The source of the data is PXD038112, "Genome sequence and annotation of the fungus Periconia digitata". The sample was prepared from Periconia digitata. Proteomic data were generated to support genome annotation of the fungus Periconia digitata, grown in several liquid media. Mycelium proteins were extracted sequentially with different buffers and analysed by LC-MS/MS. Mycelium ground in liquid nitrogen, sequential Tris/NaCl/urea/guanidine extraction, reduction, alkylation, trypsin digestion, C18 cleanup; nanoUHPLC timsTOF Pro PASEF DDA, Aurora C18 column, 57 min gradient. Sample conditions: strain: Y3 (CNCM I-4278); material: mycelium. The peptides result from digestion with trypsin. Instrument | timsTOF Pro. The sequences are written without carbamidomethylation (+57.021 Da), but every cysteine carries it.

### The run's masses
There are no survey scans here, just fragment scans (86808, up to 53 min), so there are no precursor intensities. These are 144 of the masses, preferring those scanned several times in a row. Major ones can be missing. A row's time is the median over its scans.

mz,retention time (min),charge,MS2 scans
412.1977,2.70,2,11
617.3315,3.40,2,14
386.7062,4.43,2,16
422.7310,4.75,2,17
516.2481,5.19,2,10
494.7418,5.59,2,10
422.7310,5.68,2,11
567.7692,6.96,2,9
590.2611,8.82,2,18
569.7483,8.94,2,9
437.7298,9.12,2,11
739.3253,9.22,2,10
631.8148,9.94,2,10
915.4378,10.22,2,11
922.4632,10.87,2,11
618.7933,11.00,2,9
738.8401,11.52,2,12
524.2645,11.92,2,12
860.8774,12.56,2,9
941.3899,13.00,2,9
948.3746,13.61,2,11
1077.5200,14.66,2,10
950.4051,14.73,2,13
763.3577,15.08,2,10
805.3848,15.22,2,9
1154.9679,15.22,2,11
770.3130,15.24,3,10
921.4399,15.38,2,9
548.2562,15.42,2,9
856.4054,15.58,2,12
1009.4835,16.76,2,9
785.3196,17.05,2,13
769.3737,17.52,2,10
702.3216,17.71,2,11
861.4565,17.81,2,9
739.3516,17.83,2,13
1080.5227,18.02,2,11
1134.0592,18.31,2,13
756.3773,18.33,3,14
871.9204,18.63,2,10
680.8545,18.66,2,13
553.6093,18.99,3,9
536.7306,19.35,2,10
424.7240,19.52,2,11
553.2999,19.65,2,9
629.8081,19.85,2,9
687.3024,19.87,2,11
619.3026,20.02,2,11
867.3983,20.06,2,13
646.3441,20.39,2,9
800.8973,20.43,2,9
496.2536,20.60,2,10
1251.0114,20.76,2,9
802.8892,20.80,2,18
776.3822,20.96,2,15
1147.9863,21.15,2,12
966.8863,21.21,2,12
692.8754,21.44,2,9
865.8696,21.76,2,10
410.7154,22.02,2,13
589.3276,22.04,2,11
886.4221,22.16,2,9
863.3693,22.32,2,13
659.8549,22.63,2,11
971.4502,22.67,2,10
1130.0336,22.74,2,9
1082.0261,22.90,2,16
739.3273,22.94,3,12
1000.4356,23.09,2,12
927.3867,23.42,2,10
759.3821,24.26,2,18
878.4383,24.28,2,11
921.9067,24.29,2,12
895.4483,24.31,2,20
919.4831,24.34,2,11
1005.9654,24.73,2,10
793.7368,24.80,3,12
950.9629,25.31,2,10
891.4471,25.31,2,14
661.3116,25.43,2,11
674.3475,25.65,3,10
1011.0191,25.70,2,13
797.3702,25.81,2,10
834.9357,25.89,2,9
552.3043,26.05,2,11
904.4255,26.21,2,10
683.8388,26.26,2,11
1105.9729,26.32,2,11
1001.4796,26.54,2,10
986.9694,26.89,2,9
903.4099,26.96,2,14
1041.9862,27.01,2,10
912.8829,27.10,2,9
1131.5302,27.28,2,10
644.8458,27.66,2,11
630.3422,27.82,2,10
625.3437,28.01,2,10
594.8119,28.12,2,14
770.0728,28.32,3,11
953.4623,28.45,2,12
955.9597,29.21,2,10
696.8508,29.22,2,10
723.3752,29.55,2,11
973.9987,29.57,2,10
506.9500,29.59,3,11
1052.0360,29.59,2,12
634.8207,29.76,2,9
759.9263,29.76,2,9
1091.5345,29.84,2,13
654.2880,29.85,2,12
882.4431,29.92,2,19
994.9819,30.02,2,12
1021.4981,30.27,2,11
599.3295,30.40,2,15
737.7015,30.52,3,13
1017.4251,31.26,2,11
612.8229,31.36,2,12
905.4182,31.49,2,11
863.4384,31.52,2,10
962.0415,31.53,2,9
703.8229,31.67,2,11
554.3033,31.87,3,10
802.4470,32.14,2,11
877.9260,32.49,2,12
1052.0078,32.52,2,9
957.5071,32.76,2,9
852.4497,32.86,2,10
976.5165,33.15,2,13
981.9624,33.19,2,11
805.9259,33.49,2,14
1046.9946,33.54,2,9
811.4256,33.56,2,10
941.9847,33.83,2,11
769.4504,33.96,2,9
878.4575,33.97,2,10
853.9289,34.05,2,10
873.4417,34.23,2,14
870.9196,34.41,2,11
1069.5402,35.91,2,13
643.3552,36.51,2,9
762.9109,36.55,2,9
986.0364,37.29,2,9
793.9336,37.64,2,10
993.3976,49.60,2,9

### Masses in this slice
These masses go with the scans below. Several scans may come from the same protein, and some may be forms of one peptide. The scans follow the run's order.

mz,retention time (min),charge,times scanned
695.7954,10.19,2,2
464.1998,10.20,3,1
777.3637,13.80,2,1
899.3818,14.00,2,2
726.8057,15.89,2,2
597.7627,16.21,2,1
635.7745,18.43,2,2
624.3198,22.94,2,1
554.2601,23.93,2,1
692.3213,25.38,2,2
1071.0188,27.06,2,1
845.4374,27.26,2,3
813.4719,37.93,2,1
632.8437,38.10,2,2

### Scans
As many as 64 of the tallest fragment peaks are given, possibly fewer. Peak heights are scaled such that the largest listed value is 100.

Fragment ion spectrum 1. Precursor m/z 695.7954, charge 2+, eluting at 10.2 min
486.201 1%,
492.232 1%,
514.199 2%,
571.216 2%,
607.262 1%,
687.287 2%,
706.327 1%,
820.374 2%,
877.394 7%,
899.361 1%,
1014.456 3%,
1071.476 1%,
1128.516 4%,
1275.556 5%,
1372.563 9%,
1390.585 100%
First choice: DFGGHGNVDESTR
P(correct): 0.99
Next best: n/a
Matched peaks: 1390.585 (precursor); 877.394 (y8); 1275.556 (y12); 1128.516 (y11); 1014.456 (y9); 820.374 (y7); 687.287 (precursor-17^2); 571.216 (b6); 514.199 (b5); 1071.476 (y10); 899.361 (b9); 492.232 (y4); 706.327 (y6); 607.262 (y5)

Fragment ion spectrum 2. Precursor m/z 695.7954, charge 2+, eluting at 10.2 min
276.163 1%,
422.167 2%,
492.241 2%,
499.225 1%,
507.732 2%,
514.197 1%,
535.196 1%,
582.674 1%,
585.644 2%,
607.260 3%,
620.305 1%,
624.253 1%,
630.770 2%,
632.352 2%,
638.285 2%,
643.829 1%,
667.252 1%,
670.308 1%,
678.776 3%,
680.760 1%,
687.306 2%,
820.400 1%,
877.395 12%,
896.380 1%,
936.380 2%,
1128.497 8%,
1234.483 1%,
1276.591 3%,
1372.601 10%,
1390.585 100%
The same precursor as scan 1 and at about the same time. Recurring here: scan 1's b5, y4, y5, y8 and y11.
First choice: DFGGHGNVDESTR
P(correct): 0.99
Next best: n/a
Matched peaks: 1390.585 (precursor); 877.395 (y8); 1128.497 (y11); 607.260 (y5); 492.241 (y4); 638.285 (y12^2); 507.732 (y9^2); 499.225 (y9-17^2); 276.163 (y2); 667.252 (b7-18); 514.197 (b5)

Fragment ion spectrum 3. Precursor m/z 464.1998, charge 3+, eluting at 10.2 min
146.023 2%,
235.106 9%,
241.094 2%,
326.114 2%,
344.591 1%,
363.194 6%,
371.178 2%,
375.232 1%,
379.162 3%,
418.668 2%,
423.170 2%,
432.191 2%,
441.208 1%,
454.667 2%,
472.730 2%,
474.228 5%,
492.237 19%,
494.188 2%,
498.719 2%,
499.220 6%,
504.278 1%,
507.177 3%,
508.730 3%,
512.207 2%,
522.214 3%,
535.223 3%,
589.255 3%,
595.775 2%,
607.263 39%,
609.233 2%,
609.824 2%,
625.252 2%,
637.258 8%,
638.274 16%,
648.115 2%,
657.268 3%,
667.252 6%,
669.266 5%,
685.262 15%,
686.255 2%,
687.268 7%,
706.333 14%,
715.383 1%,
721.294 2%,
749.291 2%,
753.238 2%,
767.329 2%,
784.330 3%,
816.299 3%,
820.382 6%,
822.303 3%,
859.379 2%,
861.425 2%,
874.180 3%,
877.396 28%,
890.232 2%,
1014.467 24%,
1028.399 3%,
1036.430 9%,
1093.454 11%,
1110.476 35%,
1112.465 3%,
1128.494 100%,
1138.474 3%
The same neutral mass as scan 1, in a different charge state and at about the same time. Recurring here: scan 1's y4, y5, y6, y7, y8 and y11.
First choice: DFGGHGNVDESTR
P(correct): 0.99
Next best: n/a
Matched peaks: 1128.494 (y11); 607.263 (y5); 1110.476 (y11-18); 877.396 (y8); 492.237 (y4); 685.262 (b7); 706.333 (y6); 235.106 (a2); 667.252 (b7-18); 363.194 (y3); 499.220 (y9-17^2); 820.382 (y7); 474.228 (y4-18); 589.255 (y5-18); 1028.399 (b10); 784.330 (b8); 657.268 (a7); 498.719 (y9-18^2); 859.379 (y8-18)

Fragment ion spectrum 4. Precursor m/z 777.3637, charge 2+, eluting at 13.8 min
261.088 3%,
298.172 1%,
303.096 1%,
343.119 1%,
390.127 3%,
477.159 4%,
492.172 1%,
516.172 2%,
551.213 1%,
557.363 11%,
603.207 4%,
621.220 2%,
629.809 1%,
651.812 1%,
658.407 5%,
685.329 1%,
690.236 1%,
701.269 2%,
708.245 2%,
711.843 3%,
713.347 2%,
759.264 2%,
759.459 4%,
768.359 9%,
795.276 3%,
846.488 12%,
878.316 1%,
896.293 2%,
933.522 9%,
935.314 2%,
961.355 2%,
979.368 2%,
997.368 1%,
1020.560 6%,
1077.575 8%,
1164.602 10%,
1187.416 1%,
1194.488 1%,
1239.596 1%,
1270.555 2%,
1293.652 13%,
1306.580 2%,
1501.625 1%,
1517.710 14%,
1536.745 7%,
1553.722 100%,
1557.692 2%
First choice: MEESGSSSTTPVITK
P(correct): 0.99
Next best: n/a
Matched peaks: 1553.722 (precursor); 1293.652 (y13); 846.488 (y8); 557.363 (y5); 1164.602 (y12); 768.359 (precursor-18^2); 933.522 (y9); 1077.575 (y11); 1020.560 (y10); 658.407 (y6); 759.459 (y7); 603.207 (b6-18); 477.159 (b4); 390.127 (b3); 261.088 (b2); 795.276 (b8); 711.843 (y14^2); 979.368 (b10-18); 1306.580 (b13); 516.172 (b5-18); 621.220 (b6); 708.245 (b7); 298.172 (internal TPV); 997.368 (b10); 878.316 (b9-18); 690.236 (b7-18)

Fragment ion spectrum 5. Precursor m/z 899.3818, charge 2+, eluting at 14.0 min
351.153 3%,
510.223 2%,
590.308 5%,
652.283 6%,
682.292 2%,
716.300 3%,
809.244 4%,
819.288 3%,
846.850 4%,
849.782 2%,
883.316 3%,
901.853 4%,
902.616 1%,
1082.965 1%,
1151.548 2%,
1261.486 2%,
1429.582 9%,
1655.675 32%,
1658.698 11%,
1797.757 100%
First choice: unassigned

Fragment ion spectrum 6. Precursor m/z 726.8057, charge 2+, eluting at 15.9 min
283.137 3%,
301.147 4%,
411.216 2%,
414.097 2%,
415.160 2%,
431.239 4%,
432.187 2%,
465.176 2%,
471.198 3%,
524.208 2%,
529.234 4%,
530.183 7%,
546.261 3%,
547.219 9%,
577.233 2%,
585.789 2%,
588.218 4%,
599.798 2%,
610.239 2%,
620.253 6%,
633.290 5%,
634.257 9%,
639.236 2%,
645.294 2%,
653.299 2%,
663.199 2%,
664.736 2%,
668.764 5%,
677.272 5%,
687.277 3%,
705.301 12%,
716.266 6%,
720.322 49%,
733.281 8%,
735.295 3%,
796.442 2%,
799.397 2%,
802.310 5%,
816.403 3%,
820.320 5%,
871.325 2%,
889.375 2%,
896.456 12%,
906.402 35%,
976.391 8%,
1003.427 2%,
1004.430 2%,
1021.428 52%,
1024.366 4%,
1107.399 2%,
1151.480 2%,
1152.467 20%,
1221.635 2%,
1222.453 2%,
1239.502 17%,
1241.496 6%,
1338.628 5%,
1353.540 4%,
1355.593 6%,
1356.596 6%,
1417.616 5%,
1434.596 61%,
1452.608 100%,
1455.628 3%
First choice: VNSMDWSSDQQR
P(correct): 0.99
Next best: n/a
Matched peaks: 1452.608 (precursor); 1021.428 (y8); 720.322 (y6); 906.402 (y7); 1152.467 (y9); 1239.502 (y10); 547.219 (b5); 530.183 (b5-17); 620.253 (y10^2); 716.266 (b6-17); 820.320 (b7); 677.272 (y11^2); 633.290 (y5); 668.764 (y11-17^2); 802.310 (b7-18); 529.234 (y4-17); 1353.540 (y11); 431.239 (y3); 301.147 (b3); 283.137 (b3-18); 546.261 (y4); 1004.430 (y8-18 13C); 1003.427 (y8-18); 889.375 (y7-17); 432.187 (b4); 415.160 (b4-17)

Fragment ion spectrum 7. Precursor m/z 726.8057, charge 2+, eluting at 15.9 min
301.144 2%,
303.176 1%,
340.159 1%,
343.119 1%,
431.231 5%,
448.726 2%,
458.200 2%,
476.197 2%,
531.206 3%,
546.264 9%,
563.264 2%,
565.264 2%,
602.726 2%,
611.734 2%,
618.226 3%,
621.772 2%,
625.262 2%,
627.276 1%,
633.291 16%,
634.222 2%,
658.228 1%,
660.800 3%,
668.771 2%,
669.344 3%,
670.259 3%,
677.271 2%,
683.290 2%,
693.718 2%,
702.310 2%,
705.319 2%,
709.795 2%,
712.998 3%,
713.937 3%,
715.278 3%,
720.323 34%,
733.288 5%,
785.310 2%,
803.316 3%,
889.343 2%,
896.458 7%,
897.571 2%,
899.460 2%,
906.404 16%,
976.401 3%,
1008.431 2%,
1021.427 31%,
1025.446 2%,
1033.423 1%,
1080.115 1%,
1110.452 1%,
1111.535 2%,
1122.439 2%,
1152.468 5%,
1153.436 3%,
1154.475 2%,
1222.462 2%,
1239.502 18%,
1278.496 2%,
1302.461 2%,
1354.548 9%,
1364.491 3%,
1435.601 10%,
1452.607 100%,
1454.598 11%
Same precursor as scan 6 and at about the same time. The peaks in common include that scan's y4, y5, y6, y7, y8, y9, y10 and y11^2.
First choice: VNSMDWSSDQQR
P(correct): 0.99
Next best: n/a
Matched peaks: 1452.607 (precursor); 720.323 (y6); 1021.427 (y8); 1239.502 (y10); 633.291 (y5); 906.404 (y7); 546.264 (y4); 431.231 (y3); 733.288 (b6); 1152.468 (y9); 715.278 (b6-18); 677.271 (y11^2); 611.734 (y10-17^2); 301.144 (b3); 889.343 (b8-18); 1278.496 (b11); 702.310 (y6-18); 1222.462 (y10-17); 303.176 (y2)

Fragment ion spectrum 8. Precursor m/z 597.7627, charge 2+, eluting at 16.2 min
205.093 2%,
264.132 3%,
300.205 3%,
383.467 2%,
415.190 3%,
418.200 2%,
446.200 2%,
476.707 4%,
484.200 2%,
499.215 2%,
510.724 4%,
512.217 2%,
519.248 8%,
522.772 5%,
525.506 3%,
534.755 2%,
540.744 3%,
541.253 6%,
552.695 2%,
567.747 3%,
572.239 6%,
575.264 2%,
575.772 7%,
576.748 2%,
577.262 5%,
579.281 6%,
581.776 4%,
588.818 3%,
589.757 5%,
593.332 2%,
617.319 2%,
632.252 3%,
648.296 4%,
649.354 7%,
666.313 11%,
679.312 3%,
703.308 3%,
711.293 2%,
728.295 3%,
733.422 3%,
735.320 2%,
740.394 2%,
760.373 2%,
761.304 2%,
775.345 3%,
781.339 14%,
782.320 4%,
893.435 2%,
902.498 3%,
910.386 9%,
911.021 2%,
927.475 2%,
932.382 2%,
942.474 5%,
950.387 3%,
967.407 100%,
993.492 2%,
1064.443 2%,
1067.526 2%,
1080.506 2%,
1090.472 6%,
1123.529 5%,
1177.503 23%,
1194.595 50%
First choice: NLGEDSFEQR
P(correct): 0.99
Next best: n/a
Matched peaks: 967.407 (y8); 781.339 (y6); 666.313 (y5); 910.386 (y7); 579.281 (y4); 648.296 (y5-18); 415.190 (y3-17); 950.387 (y8-17); 540.744 (y9^2); 484.200 (y8^2); 1080.506 (y9)

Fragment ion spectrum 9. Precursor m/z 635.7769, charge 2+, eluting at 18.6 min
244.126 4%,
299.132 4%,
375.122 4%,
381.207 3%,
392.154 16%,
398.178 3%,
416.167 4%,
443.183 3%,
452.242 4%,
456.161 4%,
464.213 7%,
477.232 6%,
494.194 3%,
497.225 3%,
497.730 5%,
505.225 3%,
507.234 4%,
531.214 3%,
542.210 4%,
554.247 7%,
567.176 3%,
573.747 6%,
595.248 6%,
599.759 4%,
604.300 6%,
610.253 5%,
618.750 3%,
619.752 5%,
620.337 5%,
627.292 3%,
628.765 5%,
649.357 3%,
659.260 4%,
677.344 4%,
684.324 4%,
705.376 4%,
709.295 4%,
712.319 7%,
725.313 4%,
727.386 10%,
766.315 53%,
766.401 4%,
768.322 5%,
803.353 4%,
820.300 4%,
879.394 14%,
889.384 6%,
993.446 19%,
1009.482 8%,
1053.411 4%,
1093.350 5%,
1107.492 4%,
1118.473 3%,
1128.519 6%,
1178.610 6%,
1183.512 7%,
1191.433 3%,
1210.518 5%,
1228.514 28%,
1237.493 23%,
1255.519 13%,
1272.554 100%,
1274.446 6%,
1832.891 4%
First choice: YNNIGNMMGEK
P(correct): 0.99
Next best: n/a
Matched peaks: 766.315 (y7); 993.446 (y9); 392.154 (b3); 879.394 (y8); 464.213 (y4); 554.247 (y10^2); 595.248 (y5); 709.295 (y6); 1107.492 (y10); 375.122 (b3-17); 497.225 (y9^2)

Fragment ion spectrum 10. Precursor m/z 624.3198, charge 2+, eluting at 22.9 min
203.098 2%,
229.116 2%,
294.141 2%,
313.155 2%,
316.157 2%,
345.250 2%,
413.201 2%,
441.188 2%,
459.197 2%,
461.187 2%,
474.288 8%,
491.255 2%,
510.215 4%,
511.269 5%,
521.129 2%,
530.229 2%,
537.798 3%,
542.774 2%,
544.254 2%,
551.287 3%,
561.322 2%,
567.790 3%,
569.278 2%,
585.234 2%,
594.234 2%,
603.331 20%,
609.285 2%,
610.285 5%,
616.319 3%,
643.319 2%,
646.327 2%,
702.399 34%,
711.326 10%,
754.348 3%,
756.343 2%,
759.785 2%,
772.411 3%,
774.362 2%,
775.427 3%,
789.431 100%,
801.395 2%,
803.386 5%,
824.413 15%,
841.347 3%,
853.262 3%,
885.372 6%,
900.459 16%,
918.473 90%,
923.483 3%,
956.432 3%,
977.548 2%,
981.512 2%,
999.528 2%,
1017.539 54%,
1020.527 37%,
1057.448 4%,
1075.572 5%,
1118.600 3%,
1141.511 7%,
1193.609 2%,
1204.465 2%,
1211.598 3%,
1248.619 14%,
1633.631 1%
First choice: ETVESVEEVVK
P(correct): 0.99
Next best: n/a
Matched peaks: 789.431 (y7); 918.473 (y8); 1017.539 (y9); 702.399 (y6); 603.331 (y5); 900.459 (y8-18); 474.288 (y4); 885.372 (b8-18); 772.411 (y7-17); 1118.600 (y10); 551.287 (y10-17^2); 345.250 (y3); 229.116 (internal VE); 999.528 (y9-18); 756.343 (b7-18); 203.098 (a2)

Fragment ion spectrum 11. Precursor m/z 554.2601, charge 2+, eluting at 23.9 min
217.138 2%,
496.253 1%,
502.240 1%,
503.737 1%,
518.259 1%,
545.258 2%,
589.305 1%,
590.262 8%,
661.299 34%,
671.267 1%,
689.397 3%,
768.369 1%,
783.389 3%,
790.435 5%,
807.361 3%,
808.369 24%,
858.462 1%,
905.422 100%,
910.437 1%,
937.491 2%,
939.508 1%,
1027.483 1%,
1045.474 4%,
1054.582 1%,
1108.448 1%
First choice: TTPFAWNDR
P(correct): 0.99
Next best: n/a
Matched peaks: 905.422 (y7); 661.299 (y5); 808.369 (y6); 590.262 (y4); 545.258 (precursor-18^2); 502.240 (internal PFAW); 503.737 (y8^2); 518.259 (b5)

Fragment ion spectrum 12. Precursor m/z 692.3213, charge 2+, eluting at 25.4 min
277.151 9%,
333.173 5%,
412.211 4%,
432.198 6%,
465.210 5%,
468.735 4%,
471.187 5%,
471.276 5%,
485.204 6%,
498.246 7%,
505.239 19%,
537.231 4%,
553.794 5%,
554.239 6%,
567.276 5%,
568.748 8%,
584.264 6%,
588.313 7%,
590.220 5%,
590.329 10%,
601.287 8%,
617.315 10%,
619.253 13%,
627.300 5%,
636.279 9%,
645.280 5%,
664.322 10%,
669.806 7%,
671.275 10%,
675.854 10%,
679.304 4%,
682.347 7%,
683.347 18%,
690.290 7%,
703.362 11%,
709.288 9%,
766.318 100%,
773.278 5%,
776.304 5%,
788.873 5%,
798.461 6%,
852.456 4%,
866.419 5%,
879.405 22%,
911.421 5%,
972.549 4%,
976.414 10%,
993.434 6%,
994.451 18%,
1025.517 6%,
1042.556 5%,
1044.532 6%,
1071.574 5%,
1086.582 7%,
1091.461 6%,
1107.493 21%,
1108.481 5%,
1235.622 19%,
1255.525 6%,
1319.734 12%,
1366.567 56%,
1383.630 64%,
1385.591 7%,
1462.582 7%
Relative to scan 9, the neutral mass is about 113.09 Da heavier. Recurring here: scan 9's y6, y7, y8, y9, y10 and y10^2. Shifted by that mass: scan 9's b3 to 505.239 (b4 here).
First choice: LYNNIGNMMGEK
P(correct): 0.99
Next best: n/a
Matched peaks: 766.318 (y7); 1383.630 (precursor); 879.405 (y8); 1107.493 (y10); 505.239 (b4); 976.414 (y9-17); 709.288 (y6); 277.151 (b2); 601.287 (b5-17); 1091.461 (b10-17); 993.434 (y9); 554.239 (y10^2); 1108.481 (b10); 333.173 (y3)

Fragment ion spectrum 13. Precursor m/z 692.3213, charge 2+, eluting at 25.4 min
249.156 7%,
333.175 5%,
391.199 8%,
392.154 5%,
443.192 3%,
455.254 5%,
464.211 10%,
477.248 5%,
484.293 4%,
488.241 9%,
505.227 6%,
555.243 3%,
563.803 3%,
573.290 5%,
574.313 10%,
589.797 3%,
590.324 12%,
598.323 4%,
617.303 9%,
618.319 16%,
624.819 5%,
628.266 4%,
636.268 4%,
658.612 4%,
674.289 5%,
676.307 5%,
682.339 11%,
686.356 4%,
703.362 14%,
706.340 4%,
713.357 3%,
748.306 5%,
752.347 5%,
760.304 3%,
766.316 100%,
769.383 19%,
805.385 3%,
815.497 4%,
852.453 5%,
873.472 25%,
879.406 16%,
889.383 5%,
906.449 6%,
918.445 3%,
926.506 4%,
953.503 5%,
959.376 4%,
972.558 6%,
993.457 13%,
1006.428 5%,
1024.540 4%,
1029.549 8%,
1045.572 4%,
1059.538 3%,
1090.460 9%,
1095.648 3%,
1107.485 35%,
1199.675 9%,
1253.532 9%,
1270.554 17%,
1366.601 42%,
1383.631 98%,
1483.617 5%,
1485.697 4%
Same precursor as scan 12 and at about the same time. Shared peaks include that scan's y3, y7, y8 and y10.
First choice: LYNNIGNMMGEK
P(correct): 0.99
Next best: n/a
Matched peaks: 766.316 (y7); 1383.631 (precursor); 1107.485 (y10); 1270.554 (y11); 879.406 (y8); 618.319 (b5); 993.457 (y9); 590.324 (a5); 464.211 (y4); 1253.532 (y11-17); 1090.460 (b10-18); 391.199 (b3); 249.156 (a2); 748.306 (y7-18); 392.154 (internal YNN); 333.175 (y3)

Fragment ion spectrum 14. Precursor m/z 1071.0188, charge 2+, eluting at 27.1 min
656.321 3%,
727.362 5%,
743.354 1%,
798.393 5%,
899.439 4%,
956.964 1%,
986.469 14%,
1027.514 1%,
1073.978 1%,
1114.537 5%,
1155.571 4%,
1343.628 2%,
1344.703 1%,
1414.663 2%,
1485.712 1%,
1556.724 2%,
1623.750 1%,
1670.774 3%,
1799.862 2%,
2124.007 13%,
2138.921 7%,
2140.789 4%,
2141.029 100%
First choice: DILEGGAAATQQPANDAELEK
P(correct): 0.99
Next best: n/a
Matched peaks: 2141.029 (precursor); 986.469 (y9); 727.362 (b8); 798.393 (b9); 1114.537 (y10); 1155.571 (b12); 899.439 (b10); 656.321 (b7); 1670.774 (y17); 1343.628 (y12); 1556.724 (y15); 1414.663 (y13); 1799.862 (y18); 1623.750 (b17); 1027.514 (b11); 1485.712 (y14); 743.354 (y14^2); 956.964 (y19^2)

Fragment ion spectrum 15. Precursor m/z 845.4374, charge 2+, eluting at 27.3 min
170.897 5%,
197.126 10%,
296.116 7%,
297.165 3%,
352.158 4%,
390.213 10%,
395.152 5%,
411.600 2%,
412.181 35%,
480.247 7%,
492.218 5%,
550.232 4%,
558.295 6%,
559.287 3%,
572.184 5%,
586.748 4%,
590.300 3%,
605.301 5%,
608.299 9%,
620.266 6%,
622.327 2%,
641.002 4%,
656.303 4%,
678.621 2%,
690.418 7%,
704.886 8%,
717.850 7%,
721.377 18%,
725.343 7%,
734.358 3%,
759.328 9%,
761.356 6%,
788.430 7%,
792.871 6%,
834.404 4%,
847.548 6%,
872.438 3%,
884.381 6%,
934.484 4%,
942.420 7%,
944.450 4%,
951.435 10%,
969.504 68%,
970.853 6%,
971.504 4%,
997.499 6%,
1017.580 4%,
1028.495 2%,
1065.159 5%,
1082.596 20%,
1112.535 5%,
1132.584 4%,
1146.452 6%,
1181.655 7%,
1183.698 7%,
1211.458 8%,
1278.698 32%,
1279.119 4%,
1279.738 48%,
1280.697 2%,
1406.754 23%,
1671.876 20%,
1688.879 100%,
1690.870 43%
First choice: DPAQPVLPTVNPNAEK
P(correct): 0.90
Next best: n/a
Matched peaks: 969.504 (y9); 412.181 (b4); 1278.698 (y12); 1406.754 (y13); 1082.596 (y10); 721.377 (b7); 608.299 (b6); 1181.655 (y11); 558.295 (y5); 395.152 (b4-17); 492.218 (b5-17); 1132.584 (b11); 590.300 (b6-18); 872.438 (y8)

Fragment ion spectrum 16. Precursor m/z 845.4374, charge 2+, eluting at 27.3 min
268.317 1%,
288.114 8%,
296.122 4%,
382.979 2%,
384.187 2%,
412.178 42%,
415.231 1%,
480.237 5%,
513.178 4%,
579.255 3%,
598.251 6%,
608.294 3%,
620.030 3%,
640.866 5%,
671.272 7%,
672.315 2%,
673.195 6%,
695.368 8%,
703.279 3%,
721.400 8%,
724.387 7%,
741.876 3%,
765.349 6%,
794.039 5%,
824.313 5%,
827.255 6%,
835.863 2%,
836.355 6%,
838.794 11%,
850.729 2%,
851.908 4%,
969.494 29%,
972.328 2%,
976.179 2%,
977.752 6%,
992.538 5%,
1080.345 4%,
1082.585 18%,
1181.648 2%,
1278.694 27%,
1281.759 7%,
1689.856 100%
Same precursor as scan 15 and at about the same time. The peaks in common include that scan's b4, b6, y9, y10, y11 and y12.
First choice: DPAQPVLPTVNPNAEK
P(correct): 0.90
Next best: n/a
Matched peaks: 412.178 (b4); 969.494 (y9); 1278.694 (y12); 1082.585 (y10); 695.368 (y13-17^2); 721.400 (b7); 608.294 (b6); 384.187 (a4); 672.315 (y6); 1181.648 (y11)

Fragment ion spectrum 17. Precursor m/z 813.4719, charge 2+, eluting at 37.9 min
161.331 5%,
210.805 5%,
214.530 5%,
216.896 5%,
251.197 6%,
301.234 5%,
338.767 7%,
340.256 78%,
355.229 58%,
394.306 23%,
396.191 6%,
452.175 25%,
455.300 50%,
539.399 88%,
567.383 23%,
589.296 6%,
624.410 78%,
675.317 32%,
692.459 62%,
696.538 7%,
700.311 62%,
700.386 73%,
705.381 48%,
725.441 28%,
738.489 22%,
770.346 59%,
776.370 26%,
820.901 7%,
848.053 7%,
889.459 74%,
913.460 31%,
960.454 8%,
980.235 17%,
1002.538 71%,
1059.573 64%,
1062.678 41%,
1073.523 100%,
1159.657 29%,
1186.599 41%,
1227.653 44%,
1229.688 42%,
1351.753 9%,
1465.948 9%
First choice: LLIGAVGLITEAEQAK
P(correct): 0.90
Next best: n/a
Matched peaks: 340.256 (b3); 624.410 (b7); 889.459 (y8); 700.386 (y14^2); 1002.538 (y9); 1059.573 (y10); 355.229 (internal LIGA); 1229.688 (y12); 675.317 (y6); 776.370 (y7); 567.383 (b6)

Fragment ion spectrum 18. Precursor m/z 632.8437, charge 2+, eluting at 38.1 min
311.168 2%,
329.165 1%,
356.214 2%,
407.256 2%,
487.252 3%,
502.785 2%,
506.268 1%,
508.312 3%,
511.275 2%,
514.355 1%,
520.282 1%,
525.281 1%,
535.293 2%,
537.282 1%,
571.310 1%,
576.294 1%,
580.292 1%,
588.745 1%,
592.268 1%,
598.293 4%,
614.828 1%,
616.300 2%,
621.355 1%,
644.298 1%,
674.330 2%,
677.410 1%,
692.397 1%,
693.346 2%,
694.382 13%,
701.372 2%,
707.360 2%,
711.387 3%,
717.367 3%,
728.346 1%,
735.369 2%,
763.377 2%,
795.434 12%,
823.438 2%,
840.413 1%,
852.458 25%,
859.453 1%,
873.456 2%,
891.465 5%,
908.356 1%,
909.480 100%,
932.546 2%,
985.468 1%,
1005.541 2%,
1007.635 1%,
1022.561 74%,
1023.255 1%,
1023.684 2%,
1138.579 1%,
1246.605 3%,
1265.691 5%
First choice: ELLGGTWTLFK
P(correct): 0.99
Next best: n/a
Matched peaks: 909.480 (y8); 1022.561 (y9); 852.458 (y7); 694.382 (y5); 795.434 (y6); 891.465 (y8-18); 508.312 (y4); 356.214 (b3); 1005.541 (y9-17); 502.785 (y9-18^2); 571.310 (b6); 840.413 (b8-18)

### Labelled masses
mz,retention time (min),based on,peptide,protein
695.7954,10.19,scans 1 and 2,DFGGHGNVDESTR,"1,4-alpha-glucan-branching enzyme (A0A9W4U7Z1)"
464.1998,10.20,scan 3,DFGGHGNVDESTR,"1,4-alpha-glucan-branching enzyme (A0A9W4U7Z1)"
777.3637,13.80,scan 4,MEESGSSSTTPVITK,Flavin-containing monooxygenase (A0A9W4UNN0)
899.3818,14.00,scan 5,no label,-
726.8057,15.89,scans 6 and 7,VNSMDWSSDQQR,Flavin-containing monooxygenase (A0A9W4UNN0)
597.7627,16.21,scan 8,NLGEDSFEQR,Uncharacterized protein (A0A9W4UMK8)
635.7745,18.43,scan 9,YNNIGNMMGEK,Sugar phosphate transporter domain-containing protein (A0A9W4XVI5)
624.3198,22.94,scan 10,ETVESVEEVVK,Uncharacterized protein (A0A9W4UMK8)
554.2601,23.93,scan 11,TTPFAWNDR,"1,4-alpha-glucan-branching enzyme (A0A9W4U7Z1)"
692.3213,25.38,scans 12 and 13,LYNNIGNMMGEK,Sugar phosphate transporter domain-containing protein (A0A9W4XVI5)
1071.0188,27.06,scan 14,DILEGGAAATQQPANDAELEK,NADH:flavin oxidoreductase/NADH oxidase N-terminal domain-containing protein (A0A9W4XGU8)
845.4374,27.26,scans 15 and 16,DPAQPVLPTVNPNAEK,Sugar phosphate transporter domain-containing protein (A0A9W4XVI5)
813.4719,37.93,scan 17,LLIGAVGLITEAEQAK,NADH:flavin oxidoreductase/NADH oxidase N-terminal domain-containing protein (A0A9W4XGU8)
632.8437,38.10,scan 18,ELLGGTWTLFK,Flavin-containing monooxygenase (A0A9W4UNN0)

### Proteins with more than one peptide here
- Scans 1, 2, 3 and 11: 2 peptides of 1,4-alpha-glucan-branching enzyme (PDIGIT_LOCUS4141, A0A9W4U7Z1). These scans cover residues 654-666 and 669-677 of its 724 residues.
- Scans 4, 6, 7 and 18: 3 peptides of Flavin-containing monooxygenase (PDIGIT_LOCUS11102, A0A9W4UNN0). These scans cover residues 44-54, 109-120 and 416-430 of its 493 residues.
- Scans 8 and 10: 2 peptides of Uncharacterized protein (PDIGIT_LOCUS11207, A0A9W4UMK8). These scans cover residues 796-805 and 1331-1341 of its 1361 residues.
- Scans 9, 12, 13, 15 and 16: 3 peptides of Sugar phosphate transporter domain-containing protein (PDIGIT_LOCUS7643, A0A9W4XVI5). These scans cover residues 15-30 and 391-402 of its 404 residues.
- Scans 14 and 17: 2 peptides of NADH:flavin oxidoreductase/NADH oxidase N-terminal domain-containing protein (PDIGIT_LOCUS1061, A0A9W4XGU8). These scans cover residues 370-406 of its 466 residues.